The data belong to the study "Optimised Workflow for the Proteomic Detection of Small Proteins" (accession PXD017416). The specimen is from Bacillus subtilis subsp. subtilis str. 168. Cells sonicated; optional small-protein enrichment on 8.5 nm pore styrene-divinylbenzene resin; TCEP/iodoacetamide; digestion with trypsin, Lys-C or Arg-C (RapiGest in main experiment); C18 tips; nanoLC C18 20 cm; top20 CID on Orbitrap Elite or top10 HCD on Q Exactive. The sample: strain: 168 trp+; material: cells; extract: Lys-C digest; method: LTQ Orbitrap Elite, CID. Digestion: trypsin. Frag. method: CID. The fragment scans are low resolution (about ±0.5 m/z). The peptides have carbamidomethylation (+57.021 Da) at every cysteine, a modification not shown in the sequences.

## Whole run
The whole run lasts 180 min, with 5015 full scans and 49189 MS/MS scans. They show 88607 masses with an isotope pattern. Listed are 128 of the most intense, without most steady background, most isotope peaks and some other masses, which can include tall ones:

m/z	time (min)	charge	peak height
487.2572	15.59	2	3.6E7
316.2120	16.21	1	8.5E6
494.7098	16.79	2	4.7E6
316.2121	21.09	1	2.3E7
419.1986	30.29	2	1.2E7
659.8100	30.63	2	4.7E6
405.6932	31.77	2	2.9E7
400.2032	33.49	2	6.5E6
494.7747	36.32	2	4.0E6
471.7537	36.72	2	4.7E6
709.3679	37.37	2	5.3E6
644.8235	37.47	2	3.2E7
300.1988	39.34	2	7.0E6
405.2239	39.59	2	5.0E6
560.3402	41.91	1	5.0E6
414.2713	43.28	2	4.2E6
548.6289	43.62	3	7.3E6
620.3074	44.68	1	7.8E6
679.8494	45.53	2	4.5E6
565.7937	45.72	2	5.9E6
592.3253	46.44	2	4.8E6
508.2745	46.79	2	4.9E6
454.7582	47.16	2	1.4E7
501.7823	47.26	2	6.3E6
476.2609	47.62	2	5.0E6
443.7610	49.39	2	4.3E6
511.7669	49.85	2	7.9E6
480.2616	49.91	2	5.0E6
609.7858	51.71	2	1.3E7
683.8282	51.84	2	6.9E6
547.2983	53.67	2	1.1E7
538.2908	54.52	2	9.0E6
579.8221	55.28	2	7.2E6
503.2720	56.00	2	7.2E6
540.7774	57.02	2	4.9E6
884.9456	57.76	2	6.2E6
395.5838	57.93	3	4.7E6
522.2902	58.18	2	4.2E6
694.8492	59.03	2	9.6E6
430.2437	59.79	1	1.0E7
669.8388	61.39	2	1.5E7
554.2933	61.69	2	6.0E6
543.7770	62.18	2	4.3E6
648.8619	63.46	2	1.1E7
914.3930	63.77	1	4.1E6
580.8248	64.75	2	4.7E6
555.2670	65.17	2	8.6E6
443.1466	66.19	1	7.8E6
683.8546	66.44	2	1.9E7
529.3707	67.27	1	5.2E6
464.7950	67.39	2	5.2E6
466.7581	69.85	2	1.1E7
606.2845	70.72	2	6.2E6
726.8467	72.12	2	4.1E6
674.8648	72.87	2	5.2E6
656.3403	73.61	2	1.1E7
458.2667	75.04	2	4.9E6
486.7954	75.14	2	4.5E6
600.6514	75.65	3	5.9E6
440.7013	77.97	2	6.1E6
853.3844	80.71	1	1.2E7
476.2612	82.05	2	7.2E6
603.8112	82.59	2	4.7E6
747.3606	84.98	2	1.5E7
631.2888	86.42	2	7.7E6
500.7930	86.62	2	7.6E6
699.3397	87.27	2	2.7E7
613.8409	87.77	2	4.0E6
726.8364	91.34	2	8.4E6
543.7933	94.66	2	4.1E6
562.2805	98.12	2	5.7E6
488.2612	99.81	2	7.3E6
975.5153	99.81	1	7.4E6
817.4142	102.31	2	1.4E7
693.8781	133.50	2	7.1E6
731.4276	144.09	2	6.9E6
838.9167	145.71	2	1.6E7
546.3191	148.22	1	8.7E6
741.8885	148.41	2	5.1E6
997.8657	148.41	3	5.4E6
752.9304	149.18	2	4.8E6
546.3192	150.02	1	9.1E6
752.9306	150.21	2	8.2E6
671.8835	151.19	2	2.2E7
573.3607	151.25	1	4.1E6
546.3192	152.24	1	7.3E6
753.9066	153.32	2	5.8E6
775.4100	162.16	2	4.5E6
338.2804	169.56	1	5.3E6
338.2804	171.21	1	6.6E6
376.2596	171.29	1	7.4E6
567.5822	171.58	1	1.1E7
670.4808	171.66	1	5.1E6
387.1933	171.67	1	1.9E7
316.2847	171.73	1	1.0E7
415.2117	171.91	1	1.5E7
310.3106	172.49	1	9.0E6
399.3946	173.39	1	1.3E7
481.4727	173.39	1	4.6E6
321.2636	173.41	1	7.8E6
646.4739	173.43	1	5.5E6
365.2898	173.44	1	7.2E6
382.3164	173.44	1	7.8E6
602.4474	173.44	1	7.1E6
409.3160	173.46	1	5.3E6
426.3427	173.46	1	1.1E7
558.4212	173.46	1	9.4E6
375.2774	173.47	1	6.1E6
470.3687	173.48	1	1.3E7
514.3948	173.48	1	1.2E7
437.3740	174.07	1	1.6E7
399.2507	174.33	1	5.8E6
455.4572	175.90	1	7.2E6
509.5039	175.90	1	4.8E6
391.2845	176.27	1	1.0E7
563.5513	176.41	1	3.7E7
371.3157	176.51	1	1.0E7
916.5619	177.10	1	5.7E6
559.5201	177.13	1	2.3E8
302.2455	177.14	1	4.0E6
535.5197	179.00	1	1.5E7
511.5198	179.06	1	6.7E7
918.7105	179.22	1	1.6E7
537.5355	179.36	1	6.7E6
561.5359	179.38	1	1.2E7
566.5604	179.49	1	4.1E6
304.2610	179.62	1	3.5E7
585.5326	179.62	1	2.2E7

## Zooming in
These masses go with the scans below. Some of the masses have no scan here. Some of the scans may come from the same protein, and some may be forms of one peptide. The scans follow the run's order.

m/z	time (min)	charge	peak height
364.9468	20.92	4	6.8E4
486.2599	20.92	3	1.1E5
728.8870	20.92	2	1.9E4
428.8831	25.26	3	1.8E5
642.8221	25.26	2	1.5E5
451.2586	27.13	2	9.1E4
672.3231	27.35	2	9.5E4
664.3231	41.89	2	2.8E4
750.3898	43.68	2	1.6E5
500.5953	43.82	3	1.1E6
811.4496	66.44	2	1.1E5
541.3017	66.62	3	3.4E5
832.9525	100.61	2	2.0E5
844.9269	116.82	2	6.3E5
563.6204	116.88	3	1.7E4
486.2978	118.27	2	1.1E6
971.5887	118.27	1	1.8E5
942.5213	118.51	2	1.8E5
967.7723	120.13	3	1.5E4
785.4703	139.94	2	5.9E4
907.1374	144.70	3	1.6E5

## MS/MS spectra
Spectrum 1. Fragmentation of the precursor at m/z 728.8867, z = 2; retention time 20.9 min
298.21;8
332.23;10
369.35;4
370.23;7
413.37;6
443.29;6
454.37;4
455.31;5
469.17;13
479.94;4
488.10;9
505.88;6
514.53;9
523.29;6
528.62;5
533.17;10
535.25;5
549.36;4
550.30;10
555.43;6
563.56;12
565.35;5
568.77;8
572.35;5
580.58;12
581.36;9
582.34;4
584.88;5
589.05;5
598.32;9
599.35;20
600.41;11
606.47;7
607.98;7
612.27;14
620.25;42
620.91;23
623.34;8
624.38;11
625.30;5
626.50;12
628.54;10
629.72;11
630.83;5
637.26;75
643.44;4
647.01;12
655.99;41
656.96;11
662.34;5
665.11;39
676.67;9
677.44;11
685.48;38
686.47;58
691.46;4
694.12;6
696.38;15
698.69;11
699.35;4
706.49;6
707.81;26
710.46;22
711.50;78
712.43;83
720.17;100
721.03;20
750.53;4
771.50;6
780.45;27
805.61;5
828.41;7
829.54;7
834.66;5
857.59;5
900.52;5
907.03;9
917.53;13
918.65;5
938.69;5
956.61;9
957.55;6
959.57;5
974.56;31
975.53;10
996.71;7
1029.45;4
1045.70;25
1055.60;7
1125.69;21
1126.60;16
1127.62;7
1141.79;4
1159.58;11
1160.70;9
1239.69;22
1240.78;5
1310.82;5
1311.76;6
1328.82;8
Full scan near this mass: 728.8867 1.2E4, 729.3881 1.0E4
Peaks accounted for:
y3 +NAK 332.23
y5 +YE 624.38
y6 +R 780.45
y7 +H 917.53
y8 +G 974.56
y8++ 488.10
y9 +A 1045.70
y10 +N 1159.58
y10++ 580.58
y11++ +I 637.26
b3 +ALI 298.21
b7 677.44
b9 +RY 996.71
b10 +E 1125.69
b10++ 563.56
b11 +N 1239.69
b12 +A 1310.82
b12++ 655.99
y4-H2O 443.29
y7-NH3 900.52
a5 455.31
precursor-H2O++ 720.17
y5 13C 625.30
y7 13C 918.65
y8 13C 975.53
b10 13C 1126.60
y10 13C 1160.70
b11 13C 1240.78
Peptide: ALINAGHRYENAK
Chance of being right: 99%
From: Dihydrolipoyl dehydrogenase (pdhD, P21880)

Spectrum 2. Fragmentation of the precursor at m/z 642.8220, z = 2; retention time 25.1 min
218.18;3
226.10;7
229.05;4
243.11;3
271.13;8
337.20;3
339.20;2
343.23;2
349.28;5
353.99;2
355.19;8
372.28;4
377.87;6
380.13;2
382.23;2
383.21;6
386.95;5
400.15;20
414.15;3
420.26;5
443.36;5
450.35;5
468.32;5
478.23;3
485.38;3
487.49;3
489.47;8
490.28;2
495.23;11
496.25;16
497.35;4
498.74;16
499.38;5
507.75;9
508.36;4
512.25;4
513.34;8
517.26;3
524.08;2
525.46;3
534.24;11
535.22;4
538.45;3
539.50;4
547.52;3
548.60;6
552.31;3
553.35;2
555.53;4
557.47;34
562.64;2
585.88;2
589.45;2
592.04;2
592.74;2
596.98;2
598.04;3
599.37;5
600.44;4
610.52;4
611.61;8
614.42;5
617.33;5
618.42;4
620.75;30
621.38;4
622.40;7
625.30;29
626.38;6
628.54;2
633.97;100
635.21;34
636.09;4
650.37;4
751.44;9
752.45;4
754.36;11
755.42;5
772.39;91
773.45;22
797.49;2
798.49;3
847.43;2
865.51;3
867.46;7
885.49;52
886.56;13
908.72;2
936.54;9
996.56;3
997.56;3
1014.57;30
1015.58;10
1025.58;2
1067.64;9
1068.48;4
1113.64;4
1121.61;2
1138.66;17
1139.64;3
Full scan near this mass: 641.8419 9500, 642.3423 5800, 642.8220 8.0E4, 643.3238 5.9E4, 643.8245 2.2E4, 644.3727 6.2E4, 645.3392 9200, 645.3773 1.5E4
Peaks accounted for:
y2 +AK 218.18
y3 +M 349.28
y4 +A 420.26
y5 +N 534.24
y7 +HT 772.39
y8 +I 885.49
y9 +E 1014.57
y9++ 507.75
y10 +V 1113.64
y10++ 557.47
b3 +GNV 271.13
b4 +E 400.15
b5 +I 513.34
b6 +H 650.37
b7 +T 751.44
b8 +N 865.51
b9 +A 936.54
b10 +M 1067.64
b11 +A 1138.66
y5-NH3 517.26
y6-H2O 617.33
y7-H2O 754.36
y9-H2O 996.56
b4-H2O 382.23
b4-NH3 383.21
b5-H2O 495.23
b5-NH3 496.25
b8-H2O 847.43
b11-NH3 1121.61
a3 243.11
a4 372.28
a5 485.38
a6 622.40
precursor-H2O++ 633.97
b5-NH3 13C 497.35
y5 13C 535.22
b7 13C 752.45
y7 13C 773.45
y8 13C 886.56
y9 13C 1015.58
b10 13C 1068.48
b11 13C 1139.64
Peptide: GNVEIHTNAMAK
Chance of being right: 99%
From: Dihydrolipoyl dehydrogenase (pdhD, P21880)

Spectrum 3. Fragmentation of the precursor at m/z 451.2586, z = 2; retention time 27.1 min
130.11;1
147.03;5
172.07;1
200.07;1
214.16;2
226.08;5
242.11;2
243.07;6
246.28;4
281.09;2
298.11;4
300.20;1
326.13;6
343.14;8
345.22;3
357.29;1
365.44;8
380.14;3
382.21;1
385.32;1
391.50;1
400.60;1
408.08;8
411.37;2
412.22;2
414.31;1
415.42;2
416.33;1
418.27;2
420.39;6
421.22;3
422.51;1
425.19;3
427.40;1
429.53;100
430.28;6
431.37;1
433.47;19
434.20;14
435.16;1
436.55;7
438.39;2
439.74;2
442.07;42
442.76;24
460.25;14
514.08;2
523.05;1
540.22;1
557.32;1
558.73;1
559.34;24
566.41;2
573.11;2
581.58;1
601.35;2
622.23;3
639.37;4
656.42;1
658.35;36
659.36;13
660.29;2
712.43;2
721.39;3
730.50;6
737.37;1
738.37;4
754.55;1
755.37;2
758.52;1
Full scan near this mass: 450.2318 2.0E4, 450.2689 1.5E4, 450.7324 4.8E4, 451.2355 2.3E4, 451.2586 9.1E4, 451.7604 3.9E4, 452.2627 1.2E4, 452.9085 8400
Peaks accounted for:
y1 +K 147.03
y2 +V 246.28
y3 +V 345.22
y4 +D 460.25
y5 +V 559.34
y6 +K(carb) 730.50
b3 +GNK(carb) 343.14
b3-NH3 326.13
b4-NH3 425.19
b6-NH3 639.37
b7-NH3 738.37
Peptide: GNK(carb)VDVVK
Chance of being right: 90%
From: Dihydrolipoyl dehydrogenase (pdhD, P21880)

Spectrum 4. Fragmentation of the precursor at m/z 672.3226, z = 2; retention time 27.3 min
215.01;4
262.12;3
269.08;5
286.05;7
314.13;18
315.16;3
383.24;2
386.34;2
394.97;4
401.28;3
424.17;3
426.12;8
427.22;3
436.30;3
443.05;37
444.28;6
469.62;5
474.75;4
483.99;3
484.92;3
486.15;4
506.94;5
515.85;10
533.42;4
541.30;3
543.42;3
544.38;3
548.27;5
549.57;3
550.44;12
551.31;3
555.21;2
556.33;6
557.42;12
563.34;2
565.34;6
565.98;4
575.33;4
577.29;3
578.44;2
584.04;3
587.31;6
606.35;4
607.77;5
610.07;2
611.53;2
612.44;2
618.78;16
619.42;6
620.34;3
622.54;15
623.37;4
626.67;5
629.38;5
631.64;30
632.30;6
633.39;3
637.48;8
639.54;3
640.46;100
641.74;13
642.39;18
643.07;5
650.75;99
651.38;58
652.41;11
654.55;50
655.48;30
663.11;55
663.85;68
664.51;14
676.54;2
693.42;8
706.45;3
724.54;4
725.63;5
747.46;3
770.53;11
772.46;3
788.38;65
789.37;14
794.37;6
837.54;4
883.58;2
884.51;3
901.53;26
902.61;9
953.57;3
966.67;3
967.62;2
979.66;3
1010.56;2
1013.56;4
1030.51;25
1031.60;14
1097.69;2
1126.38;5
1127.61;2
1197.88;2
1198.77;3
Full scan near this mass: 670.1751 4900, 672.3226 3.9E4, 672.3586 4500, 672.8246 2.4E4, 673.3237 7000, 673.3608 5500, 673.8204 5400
Peaks accounted for:
y4 436.30
y5 +N 550.44
y6 +T 651.38
y7 +H 788.38
y8 +I 901.53
y9 +E 1030.51
y9++ 515.85
y11++ +NV 622.54
b2 +(carb)-GN 215.01
b3 +V 314.13
b4 +E 443.05
b5 +I 556.33
b6 +H 693.42
b7 +T 794.37
b10 +NAM(ox) 1126.38
b4-NH3 426.12
precursor-H2O++ 663.11
b4-NH3 13C 427.22
y5 13C 551.31
y6 13C 652.41
y7 13C 789.37
y8 13C 902.61
y9 13C 1031.60
Peptide: (carb)-GNVEIHTNAM(ox)AK
Chance of being right: 85%
From: Dihydrolipoyl dehydrogenase (pdhD, P21880)

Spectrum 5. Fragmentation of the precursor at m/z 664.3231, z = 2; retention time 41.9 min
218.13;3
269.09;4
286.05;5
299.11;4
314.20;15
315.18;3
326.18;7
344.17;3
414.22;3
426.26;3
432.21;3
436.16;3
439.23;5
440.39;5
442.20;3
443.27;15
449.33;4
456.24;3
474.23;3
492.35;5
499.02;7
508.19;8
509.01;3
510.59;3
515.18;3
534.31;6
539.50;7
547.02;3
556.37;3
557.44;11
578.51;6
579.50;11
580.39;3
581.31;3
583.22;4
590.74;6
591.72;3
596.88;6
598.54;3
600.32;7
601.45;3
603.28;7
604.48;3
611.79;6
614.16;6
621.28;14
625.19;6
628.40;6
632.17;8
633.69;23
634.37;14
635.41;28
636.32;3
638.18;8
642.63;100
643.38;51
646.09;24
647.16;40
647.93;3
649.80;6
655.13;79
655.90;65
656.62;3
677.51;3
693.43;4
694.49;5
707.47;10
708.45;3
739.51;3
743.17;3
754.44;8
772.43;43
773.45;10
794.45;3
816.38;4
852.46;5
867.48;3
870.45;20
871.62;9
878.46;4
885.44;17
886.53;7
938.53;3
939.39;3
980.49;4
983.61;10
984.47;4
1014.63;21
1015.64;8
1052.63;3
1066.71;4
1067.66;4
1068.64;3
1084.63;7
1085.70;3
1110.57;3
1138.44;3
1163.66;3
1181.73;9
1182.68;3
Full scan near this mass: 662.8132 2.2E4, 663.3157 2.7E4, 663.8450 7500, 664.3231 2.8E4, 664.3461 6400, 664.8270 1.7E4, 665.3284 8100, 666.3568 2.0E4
Against scan 4, this peptide measures about 16.00 Da lighter. Shared peaks include scan 4's b3, b4, b5, b6 and b7. Shifted by that mass: that scan's b10 to 1110.57, y5 to 534.31, y6 to 635.41, y7 to 772.43, y8 to 885.44.
Peaks accounted for:
y2 +AK 218.13
y5 +NAM 534.31
y6 +T 635.41
y7 +H 772.43
y8 +I 885.44
y9 +E 1014.63
y10++ +V 557.44
b3 +(carb)-GNV 314.20
b4 +E 443.27
b5 +I 556.37
b6 +H 693.43
b7 +T 794.45
b10 +NAM 1110.57
b11 +A 1181.73
y7-H2O 754.44
y8-H2O 867.48
b4-NH3 426.26
b11-H2O 1163.66
precursor-H2O++ 655.13
y6 13C 636.32
y7 13C 773.45
y8 13C 886.53
y9 13C 1015.64
b11 13C 1182.68
Peptide: (carb)-GNVEIHTNAMAK
Chance of being right: 80%
From: Dihydrolipoyl dehydrogenase (pdhD, P21880), if the peptide is right

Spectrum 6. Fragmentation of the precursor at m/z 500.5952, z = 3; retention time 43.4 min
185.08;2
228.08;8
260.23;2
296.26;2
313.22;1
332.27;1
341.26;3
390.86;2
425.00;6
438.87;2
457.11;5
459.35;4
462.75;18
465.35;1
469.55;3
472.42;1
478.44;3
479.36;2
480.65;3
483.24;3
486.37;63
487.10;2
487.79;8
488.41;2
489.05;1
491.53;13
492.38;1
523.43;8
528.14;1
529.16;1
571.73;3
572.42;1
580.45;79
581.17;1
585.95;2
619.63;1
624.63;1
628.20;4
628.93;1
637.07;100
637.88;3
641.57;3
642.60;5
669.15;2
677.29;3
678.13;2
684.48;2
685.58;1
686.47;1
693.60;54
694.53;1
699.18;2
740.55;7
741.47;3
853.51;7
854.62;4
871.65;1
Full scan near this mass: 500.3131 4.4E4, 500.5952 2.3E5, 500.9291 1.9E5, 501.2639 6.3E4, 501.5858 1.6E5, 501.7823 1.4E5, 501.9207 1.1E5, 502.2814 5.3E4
Against scan 1, this peptide measures about 43.00 Da heavier. Shared peaks include that scan's y8++, y10++ and y11++. Shifted by that mass, divided by the ion's charge: scan 1's b3 to 341.26, b12++ to 677.29.
Peaks accounted for:
y7++ 459.35
y8++ +G 487.79
y9++ +A 523.43
y10++ +N 580.45
y11++ +I 637.07
y12++ +L 693.60
y12+++ 462.75
b2 +(carb)-AL 228.08
b3 +I 341.26
b12++ 677.29
Peptide: (carb)-ALINAGHRYENAK
Chance of being right: 80%
From: Dihydrolipoyl dehydrogenase (pdhD, P21880), if the peptide is right

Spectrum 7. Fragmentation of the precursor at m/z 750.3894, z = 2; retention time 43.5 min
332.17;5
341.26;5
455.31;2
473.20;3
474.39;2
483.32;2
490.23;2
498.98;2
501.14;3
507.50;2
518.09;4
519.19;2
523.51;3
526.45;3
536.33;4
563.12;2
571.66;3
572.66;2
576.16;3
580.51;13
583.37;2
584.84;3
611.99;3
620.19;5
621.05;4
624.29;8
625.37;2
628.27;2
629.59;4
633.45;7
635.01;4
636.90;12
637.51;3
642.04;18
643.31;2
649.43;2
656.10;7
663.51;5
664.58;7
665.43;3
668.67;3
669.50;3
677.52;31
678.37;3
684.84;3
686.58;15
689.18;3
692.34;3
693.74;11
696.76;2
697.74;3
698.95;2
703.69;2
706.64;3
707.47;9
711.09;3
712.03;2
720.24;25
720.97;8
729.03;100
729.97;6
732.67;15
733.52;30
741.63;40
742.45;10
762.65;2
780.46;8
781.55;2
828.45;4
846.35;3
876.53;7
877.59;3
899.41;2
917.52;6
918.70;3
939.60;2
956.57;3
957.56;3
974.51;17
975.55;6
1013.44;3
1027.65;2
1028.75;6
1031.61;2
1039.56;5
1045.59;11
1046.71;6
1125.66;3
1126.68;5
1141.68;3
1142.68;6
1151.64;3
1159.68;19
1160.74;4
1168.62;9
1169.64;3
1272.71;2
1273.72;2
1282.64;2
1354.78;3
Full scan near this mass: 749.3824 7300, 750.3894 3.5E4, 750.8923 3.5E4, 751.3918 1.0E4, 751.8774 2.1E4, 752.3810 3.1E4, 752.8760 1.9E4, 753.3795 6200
Compared with scan 1, the neutral mass is about 43.01 Da heavier. Recurring here: scan 1's y5, y6, y7, y8, y9, y10, y10++ and y11++. Moved by the same mass, divided by the ion's charge: that scan's b3 to 341.26, b9 to 1039.56, b10 to 1168.62, b11 to 1282.64, b12++ to 677.52.
Peaks accounted for:
y3 +NAK 332.17
y5 +YE 624.29
y6 +R 780.46
y7 +H 917.52
y8 +G 974.51
y9 +A 1045.59
y10 +N 1159.68
y10++ 580.51
y11 +I 1272.71
y11++ 636.90
y12++ +L 693.74
b3 +(carb)-ALI 341.26
b4 +N 455.31
b5 +A 526.45
b6 +G 583.37
b8 +HR 876.53
b9 +Y 1039.56
b10 +E 1168.62
b11 +N 1282.64
b11++ 642.04
b12++ +A 677.52
y7-H2O 899.41
y8-H2O 956.57
y9-H2O 1027.65
y10-H2O 1141.68
b10-NH3 1151.64
precursor-H2O++ 741.63
y5 13C 625.37
y6 13C 781.55
b8 13C 877.59
y7 13C 918.70
y8 13C 975.55
y9 13C 1046.71
y10 13C 1160.74
b10 13C 1169.64
y11 13C 1273.72
Peptide: (carb)-ALINAGHRYENAK
Chance of being right: 90%
From: Dihydrolipoyl dehydrogenase (pdhD, P21880)

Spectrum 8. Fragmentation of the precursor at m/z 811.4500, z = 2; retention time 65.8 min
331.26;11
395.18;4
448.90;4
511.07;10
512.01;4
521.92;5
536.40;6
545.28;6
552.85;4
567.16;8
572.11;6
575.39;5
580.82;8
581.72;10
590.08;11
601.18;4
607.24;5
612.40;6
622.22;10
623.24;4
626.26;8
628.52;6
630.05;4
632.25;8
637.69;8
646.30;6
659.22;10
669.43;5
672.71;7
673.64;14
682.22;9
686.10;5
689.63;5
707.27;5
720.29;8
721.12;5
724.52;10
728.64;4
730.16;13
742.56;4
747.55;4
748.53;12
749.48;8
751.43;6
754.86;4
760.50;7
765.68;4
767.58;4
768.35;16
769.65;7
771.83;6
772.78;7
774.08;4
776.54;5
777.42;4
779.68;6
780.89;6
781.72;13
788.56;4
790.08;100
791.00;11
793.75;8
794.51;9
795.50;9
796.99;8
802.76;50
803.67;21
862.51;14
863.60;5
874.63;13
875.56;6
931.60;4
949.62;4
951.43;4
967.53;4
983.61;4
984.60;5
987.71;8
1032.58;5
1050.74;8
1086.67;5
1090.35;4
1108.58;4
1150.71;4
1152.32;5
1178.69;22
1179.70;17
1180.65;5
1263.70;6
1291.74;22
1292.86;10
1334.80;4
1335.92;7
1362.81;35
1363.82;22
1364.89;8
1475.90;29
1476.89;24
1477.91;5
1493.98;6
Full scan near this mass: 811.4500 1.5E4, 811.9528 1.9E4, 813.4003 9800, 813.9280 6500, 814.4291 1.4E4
Peaks accounted for:
y3 +ALK 331.26
y7 673.64
y8 +S 760.50
y9 +N 874.63
y10 +L 987.71
y11 +V 1086.67
y12++ +R 622.22
y14++ +SE 730.16
b4 536.40
b6 +VL 748.53
b7 +N 862.51
b8 +S 949.62
b9 +T 1050.74
b11 +GA 1178.69
b11++ 590.08
b12 +L 1291.74
b13 +A 1362.81
b13++ 682.22
b14 +L 1475.90
y8-H2O 742.56
b8-H2O 931.60
b9-H2O 1032.58
a11 1150.71
a13 1334.80
precursor-H2O++ 802.76
b7 13C 863.60
y9 13C 875.56
b11 13C 1179.70
b12 13C 1292.86
b13 13C 1363.82
b14 13C 1476.89
Peptide: YSERVLNSTGALALK
Chance of being right: 99%
From: Dihydrolipoyl dehydrogenase (pdhD, P21880)

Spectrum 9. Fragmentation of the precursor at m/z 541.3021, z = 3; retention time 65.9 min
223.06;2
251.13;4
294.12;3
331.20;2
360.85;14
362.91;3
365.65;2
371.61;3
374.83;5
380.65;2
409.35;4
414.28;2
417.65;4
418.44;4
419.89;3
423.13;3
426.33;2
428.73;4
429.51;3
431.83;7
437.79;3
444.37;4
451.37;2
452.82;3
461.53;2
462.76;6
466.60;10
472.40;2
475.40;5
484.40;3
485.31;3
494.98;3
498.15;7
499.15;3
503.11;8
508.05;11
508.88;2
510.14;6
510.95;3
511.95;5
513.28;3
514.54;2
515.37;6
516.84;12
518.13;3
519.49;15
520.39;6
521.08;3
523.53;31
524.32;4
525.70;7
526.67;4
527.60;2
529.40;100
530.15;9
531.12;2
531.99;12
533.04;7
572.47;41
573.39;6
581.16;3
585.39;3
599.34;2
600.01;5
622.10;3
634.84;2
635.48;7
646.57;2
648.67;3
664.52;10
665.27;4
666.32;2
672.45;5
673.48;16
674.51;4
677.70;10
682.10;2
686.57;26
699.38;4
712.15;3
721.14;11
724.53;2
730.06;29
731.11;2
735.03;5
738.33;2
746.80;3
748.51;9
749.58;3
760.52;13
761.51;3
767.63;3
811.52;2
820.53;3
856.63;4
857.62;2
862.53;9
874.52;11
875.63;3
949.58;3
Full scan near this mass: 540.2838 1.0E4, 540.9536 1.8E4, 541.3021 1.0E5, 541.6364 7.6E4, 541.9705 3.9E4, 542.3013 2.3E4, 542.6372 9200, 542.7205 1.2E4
The same neutral mass as scan 8, in a different charge state and at about the same time. Shared peaks include that scan's b6, b7, b8, y7, y8 and y9.
Peaks accounted for:
y4 444.37
y5 +A 515.37
y6 +G 572.47
y7 +T 673.48
y8 +S 760.52
y9 +N 874.52
y13++ 686.57
b2 +YS 251.13
b5 +ERV 635.48
b6 +L 748.51
b7 +N 862.53
b8 +S 949.58
y13-H2O++ 677.70
y14-H2O++ 721.14
b8-H2O++ 466.60
b9-H2O++ 516.84
y6 13C 573.39
y7 13C 674.51
b6 13C 749.58
y8 13C 761.51
y9 13C 875.63
Peptide: YSERVLNSTGALALK
Chance of being right: 99%
From: Dihydrolipoyl dehydrogenase (pdhD, P21880)

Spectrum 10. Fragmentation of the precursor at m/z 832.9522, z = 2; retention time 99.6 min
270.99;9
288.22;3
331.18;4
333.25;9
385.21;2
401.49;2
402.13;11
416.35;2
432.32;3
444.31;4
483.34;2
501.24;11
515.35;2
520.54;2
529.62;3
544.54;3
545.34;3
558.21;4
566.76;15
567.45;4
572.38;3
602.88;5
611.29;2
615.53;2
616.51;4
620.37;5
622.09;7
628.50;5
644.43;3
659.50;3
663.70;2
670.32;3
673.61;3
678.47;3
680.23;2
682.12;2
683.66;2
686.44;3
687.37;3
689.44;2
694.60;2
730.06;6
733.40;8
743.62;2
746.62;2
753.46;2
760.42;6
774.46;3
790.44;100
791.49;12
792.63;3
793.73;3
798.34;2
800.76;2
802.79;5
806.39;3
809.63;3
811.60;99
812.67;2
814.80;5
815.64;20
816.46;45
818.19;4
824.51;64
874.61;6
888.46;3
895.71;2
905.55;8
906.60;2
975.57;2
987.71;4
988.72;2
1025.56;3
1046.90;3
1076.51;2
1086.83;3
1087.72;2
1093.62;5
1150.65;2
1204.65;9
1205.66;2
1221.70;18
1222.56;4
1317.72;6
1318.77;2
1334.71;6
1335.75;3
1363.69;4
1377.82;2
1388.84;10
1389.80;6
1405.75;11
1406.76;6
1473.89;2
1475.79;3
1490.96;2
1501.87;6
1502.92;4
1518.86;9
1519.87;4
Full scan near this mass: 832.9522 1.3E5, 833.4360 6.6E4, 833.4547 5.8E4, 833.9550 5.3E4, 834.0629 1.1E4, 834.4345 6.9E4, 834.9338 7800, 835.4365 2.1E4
Relative to scan 8, the neutral mass is about 43.00 Da heavier. Recurring here: scan 8's y9 and y10. Shifted by that mass: that scan's b6 to 791.49, b7 to 905.55, b9 to 1093.62, b11 to 1221.70, b12 to 1334.71.
Peaks accounted for:
y4 444.31
y5 +A 515.35
y6 +G 572.38
y9 +NST 874.61
y10 +L 987.71
y13++ +ERV 686.44
b5 678.47
b6 +L 791.49
b7 +N 905.55
b9 +ST 1093.62
b10 +G 1150.65
b11 +A 1221.70
b12 +L 1334.71
b13 +A 1405.75
b14 +L 1518.86
b6-NH3 774.46
b7-NH3 888.46
b8-NH3 975.57
b9-NH3 1076.51
b11-NH3 1204.65
b12-NH3 1317.72
b13-NH3 1388.84
b14-NH3 1501.87
a13 1377.82
b6 13C 792.63
b7 13C 906.60
y10 13C 988.72
b11-NH3 13C 1205.66
b11 13C 1222.56
b12-NH3 13C 1318.77
b12 13C 1335.75
b13-NH3 13C 1389.80
b13 13C 1406.76
b14-NH3 13C 1502.92
b14 13C 1519.87
Peptide: (carb)-YSERVLNSTGALALK
Chance of being right: 85%
From: Dihydrolipoyl dehydrogenase (pdhD, P21880)

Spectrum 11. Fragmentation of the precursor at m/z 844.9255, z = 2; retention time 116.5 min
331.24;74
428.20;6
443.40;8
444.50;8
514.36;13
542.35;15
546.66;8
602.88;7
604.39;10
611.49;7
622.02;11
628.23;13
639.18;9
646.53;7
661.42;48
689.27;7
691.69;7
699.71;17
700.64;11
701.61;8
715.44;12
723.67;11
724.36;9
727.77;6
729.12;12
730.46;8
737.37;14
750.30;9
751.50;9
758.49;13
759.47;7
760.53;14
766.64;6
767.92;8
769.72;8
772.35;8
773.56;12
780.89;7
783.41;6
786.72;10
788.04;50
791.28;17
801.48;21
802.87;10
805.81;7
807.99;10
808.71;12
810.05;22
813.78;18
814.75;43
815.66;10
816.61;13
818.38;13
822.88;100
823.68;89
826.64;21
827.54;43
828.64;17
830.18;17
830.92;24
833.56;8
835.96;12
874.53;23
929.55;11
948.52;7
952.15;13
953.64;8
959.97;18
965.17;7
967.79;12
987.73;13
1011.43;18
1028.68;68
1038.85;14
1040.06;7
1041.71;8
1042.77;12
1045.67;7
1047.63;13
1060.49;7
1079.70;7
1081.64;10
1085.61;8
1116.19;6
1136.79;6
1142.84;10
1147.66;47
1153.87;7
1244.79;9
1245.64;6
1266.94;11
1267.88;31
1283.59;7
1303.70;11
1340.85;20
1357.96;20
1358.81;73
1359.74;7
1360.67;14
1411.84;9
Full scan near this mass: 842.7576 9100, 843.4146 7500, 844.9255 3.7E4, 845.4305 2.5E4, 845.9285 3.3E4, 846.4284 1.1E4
Peaks accounted for:
y3 +PSK 331.24
y5 +CI 604.39
y6 +G 661.42
y7 +V 760.53
y8 +N 874.53
y9 +L 987.73
y10 +C 1147.66
y12 +GV 1303.70
y13 +G 1360.67
y15++ +TL 788.04
b5 443.40
b6 +V 542.35
b9 +CLN 929.55
b10 +V 1028.68
b11 +G 1085.61
b12 +C 1245.64
b13 +I 1358.81
a6 514.36
precursor-H2O++ 835.96
b13 13C 1359.74
Peptide: (carb)-ATLGGVCLNVGCIPSK
Chance of being right: 90%
From: Dihydrolipoyl dehydrogenase (pdhD, P21880)

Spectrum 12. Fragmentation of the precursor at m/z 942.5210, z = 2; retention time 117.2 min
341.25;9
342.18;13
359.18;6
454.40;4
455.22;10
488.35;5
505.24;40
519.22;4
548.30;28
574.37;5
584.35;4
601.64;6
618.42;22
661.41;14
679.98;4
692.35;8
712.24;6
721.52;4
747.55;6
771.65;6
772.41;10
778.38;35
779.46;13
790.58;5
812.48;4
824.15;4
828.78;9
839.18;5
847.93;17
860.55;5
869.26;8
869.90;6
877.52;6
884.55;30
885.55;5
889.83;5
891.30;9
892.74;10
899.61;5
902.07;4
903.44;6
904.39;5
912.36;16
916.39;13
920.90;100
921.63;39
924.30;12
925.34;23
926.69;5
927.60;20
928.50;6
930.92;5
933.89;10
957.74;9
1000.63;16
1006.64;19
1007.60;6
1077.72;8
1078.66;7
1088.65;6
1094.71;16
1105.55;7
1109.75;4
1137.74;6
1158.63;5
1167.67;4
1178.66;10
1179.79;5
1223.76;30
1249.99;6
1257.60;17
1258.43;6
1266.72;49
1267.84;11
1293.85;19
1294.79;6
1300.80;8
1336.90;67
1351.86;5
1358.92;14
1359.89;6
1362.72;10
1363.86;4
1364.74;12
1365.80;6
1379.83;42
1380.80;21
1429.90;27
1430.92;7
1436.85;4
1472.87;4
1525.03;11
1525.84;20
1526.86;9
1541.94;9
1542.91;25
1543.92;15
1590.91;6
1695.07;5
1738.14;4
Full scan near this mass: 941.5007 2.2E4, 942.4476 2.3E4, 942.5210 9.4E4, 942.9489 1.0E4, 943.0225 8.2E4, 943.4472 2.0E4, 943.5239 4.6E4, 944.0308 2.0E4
Peaks accounted for:
y4 505.24
y5 +L 618.42
y6 +E 747.55
y7 +I 860.55
y8 +P 957.74
y11 +GSR 1257.60
y12 +T 1358.92
y12++ 679.98
y13 +A 1429.90
y14 +I 1542.91
y15++ +I 828.78
b3 +(carb)-NAI 342.18
b4 +I 455.22
b9 927.60
b11 +PI 1137.74
b12 +E 1266.72
b13 +L 1379.83
b15 +PN 1590.91
y4-NH3 488.35
y14-NH3 1525.84
b10-H2O 1006.64
b13-NH3 1362.72
a9 899.61
a11 1109.75
a13 1351.86
precursor-H2O++ 933.89
b9 13C 928.50
y11 13C 1258.43
b12 13C 1267.84
y12 13C 1359.89
b13-NH3 13C 1363.86
b13 13C 1380.80
y13 13C 1430.92
y14-NH3 13C 1526.86
y14 13C 1543.92
Peptide: (carb)-NAIIATGSRPIELPNFK
Chance of being right: 75%
From: Dihydrolipoyl dehydrogenase (pdhD, P21880), if the peptide is right

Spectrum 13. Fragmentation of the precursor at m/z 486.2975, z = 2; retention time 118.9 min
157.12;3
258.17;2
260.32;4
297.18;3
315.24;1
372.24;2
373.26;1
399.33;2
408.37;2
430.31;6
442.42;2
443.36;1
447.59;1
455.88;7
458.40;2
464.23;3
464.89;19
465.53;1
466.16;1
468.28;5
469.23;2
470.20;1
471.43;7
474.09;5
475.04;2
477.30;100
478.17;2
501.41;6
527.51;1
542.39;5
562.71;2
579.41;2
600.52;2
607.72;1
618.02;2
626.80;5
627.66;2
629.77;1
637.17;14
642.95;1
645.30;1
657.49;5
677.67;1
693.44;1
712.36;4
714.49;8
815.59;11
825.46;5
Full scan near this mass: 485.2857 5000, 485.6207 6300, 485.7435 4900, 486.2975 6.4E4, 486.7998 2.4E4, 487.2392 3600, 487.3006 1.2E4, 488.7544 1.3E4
Peaks accounted for:
y2 +LK 260.32
y4 +GL 430.31
y5 +A 501.41
y7 +GV 657.49
y8 +G 714.49
y9 +T 815.59
b1 +(carb)-L 157.12
b2 +T 258.17
b4 +GG 372.24
b5 +V 471.43
b6 +A 542.39
b8 +GL 712.36
b9 +L 825.46
b3-H2O 297.18
precursor-H2O++ 477.30
Peptide: (carb)-LTGGVAGLLK
Chance of being right: 90%
From: Dihydrolipoyl dehydrogenase (pdhD, P21880)

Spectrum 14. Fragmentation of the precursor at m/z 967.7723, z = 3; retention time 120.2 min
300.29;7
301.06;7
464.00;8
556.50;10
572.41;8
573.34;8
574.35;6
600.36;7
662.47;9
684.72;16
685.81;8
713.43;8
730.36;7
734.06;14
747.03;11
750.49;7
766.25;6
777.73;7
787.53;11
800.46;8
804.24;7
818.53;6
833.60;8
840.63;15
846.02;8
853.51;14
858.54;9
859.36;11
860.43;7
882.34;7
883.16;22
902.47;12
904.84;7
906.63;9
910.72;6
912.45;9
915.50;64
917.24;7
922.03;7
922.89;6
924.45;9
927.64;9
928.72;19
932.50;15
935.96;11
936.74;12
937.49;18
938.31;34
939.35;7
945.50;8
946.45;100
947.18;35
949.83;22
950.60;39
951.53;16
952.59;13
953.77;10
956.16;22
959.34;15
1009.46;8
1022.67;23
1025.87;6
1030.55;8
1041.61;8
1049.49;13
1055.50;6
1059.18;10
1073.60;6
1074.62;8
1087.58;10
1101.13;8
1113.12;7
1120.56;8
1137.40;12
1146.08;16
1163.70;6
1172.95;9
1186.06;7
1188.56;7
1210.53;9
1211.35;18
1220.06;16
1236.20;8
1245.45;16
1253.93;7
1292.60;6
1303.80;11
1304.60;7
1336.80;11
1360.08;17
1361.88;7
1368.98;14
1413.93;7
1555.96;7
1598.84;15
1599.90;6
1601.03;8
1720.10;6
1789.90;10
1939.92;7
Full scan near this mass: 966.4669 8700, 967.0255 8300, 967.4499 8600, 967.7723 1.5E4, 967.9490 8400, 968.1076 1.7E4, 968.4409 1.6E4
Peaks accounted for:
y6 787.53
y7 +A 858.54
y8 +S 945.50
y10 +EN 1188.56
y11 +D 1303.80
y16++ 938.31
y20++ 1146.08
y21++ +F 1220.06
y23++ +AY 1336.80
b3 +(carb)-GEA 301.06
b4 +Y 464.00
b8 912.45
b12++ 684.72
b14 +VM 1598.84
b16++ +DE 922.03
b18++ +NS 1022.67
b21++ +AQT 1172.95
b22++ +Y 1253.93
y9-H2O 1041.61
y19-H2O++ 1087.58
y21-H2O++ 1210.53
b9-NH3 1009.46
b21-H2O++ 1163.70
b14 13C 1599.90
Peptide: (carb)-GEAYFVDSNSVRVMDENSAQTYTFK
Chance of being right: 85%
From: Dihydrolipoyl dehydrogenase (pdhD, P21880)

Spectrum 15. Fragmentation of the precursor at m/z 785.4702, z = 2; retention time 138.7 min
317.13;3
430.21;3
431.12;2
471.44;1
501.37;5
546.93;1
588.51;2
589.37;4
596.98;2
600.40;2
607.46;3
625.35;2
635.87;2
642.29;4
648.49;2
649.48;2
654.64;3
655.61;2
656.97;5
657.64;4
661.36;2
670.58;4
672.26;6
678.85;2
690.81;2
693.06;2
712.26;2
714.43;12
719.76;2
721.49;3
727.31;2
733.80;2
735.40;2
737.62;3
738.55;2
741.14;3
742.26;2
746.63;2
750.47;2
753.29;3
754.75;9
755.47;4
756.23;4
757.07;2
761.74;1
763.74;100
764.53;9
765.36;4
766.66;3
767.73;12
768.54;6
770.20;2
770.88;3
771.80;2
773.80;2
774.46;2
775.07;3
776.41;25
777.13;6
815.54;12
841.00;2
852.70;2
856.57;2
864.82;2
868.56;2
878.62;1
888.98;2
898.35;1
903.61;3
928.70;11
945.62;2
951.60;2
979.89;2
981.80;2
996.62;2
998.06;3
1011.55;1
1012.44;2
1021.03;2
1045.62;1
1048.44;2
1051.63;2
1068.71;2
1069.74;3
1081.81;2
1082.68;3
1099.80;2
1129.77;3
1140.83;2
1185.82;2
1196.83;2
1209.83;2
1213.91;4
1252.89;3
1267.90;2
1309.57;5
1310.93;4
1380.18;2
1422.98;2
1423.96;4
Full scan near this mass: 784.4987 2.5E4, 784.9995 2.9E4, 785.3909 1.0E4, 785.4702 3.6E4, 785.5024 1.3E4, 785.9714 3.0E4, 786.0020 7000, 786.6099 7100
Against scan 13, the neutral mass is about 598.35 Da heavier. Shared peaks include that scan's y4, y5, y8 and y9. Shifted by that mass: that scan's b1 to 755.47 (b7 here), b2 to 856.57 (b8 here), b5 to 1069.74 (b11 here), b6 to 1140.83 (b12 here), b8 to 1310.93 (b14 here).
Peaks accounted for:
y4 430.21
y5 +A 501.37
y6 +V 600.40
y8 +GG 714.43
y9 +T 815.54
y10 +L 928.70
y11 +K(carb) 1099.80
y12++ +N 607.46
y13++ +V 656.97
b6 642.29
b7 +L 755.47
b8 +T 856.57
b11 +GGV 1069.74
b12 +A 1140.83
b14 +GL 1310.93
b15 +L 1423.96
y11-NH3 1082.68
precursor-H2O++ 776.41
Peptide: ASVVNK(carb)LTGGVAGLLK
Chance of being right: 90%
From: Dihydrolipoyl dehydrogenase (pdhD, P21880)

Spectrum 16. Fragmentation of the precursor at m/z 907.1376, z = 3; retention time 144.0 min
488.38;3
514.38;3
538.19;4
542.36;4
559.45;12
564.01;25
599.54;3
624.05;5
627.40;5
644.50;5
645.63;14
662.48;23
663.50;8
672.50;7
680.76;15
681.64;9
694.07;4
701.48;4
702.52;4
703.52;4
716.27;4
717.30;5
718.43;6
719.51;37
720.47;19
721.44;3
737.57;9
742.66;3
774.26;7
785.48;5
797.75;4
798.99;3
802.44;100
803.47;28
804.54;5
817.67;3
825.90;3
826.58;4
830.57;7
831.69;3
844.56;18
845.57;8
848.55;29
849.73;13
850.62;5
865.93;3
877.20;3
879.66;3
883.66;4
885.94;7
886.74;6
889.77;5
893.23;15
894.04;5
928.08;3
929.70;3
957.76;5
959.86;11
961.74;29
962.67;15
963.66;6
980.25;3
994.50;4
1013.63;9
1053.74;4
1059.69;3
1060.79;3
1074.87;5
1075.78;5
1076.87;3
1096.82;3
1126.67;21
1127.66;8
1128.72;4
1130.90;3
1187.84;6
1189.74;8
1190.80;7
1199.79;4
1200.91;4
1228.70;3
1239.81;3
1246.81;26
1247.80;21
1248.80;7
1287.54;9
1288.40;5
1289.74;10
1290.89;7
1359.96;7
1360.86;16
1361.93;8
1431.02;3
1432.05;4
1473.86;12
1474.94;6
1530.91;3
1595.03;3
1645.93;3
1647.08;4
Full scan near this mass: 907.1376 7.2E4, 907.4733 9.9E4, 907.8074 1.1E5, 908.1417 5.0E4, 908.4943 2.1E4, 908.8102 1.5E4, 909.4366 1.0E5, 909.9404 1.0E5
Peaks accounted for:
y6 662.48
y7 +G 719.51
y8 +E 848.55
y9 +I 961.74
y10 +I 1074.87
y11 +D 1189.74
y12 +G 1246.81
y12++ 624.05
y13 +I 1359.96
y13++ 680.76
y14 +A 1431.02
y18++ 959.86
b3 +(carb)-QCR 488.38
b5 +TN 703.52
b6 +V 802.44
b8 +PN 1013.63
b9 +I 1126.67
b9++ 564.01
b10 +Y 1289.74
b10++ 645.63
b11 +A 1360.86
b12 +I 1473.86
b12++ 737.57
b13 +G 1530.91
b14 +D 1645.93
b23++ 1287.54
y6-H2O 644.50
y7-H2O 701.48
y7-NH3 702.52
y8-H2O 830.57
b6-NH3 785.48
y6 13C 663.50
y7 13C 720.47
b6 13C 803.47
y8-H2O 13C 831.69
y8 13C 849.73
y9 13C 962.67
b9 13C 1127.66
y11 13C 1190.80
y12 13C 1247.80
b10 13C 1290.89
b11 13C 1361.93
b12 13C 1474.94
b14 13C 1647.08
Peptide: (carb)-QCRTNVPNIYAIGDIIEGPPLAHK
Chance of being right: 85%
From: Dihydrolipoyl dehydrogenase (pdhD, P21880)

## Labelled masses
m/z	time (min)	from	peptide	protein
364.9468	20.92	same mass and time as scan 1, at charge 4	ALINAGHRYENAK	pdhD
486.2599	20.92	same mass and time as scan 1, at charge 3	ALINAGHRYENAK	pdhD
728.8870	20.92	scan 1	ALINAGHRYENAK	pdhD
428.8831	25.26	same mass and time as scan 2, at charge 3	GNVEIHTNAMAK	pdhD
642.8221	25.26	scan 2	GNVEIHTNAMAK	pdhD
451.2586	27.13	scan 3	GNK(carb)VDVVK	pdhD
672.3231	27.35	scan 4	(carb)-GNVEIHTNAM(ox)AK	pdhD
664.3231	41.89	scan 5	(carb)-GNVEIHTNAMAK (uncertain)	pdhD, if the peptide is right
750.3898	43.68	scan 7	(carb)-ALINAGHRYENAK	pdhD
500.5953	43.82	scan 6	(carb)-ALINAGHRYENAK (uncertain)	pdhD, if the peptide is right
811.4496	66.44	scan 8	YSERVLNSTGALALK	pdhD
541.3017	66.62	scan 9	YSERVLNSTGALALK	pdhD
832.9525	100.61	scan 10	(carb)-YSERVLNSTGALALK	pdhD
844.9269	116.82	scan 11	(carb)-ATLGGVCLNVGCIPSK	pdhD
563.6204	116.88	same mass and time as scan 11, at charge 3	(carb)-ATLGGVCLNVGCIPSK	pdhD
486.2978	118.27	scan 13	(carb)-LTGGVAGLLK	pdhD
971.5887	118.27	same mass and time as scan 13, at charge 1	(carb)-LTGGVAGLLK	pdhD
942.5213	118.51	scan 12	(carb)-NAIIATGSRPIELPNFK (uncertain)	pdhD, if the peptide is right
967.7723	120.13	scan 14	(carb)-GEAYFVDSNSVRVMDENSAQTYTFK	pdhD
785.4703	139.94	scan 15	ASVVNK(carb)LTGGVAGLLK	pdhD
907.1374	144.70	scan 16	(carb)-QCRTNVPNIYAIGDIIEGPPLAHK	pdhD

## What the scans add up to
- Scans 1, 2, 3, 4, 7, 8, 9, 10, 11, 13, 14, 15 and 16: 9 peptides of Dihydrolipoyl dehydrogenase (pdhD, P21880). These scans cover residues 41-69, 93-141, 159-173, 231-242 and 302-325 of its 470 residues. Scans 5, 6 and 12 may belong here too.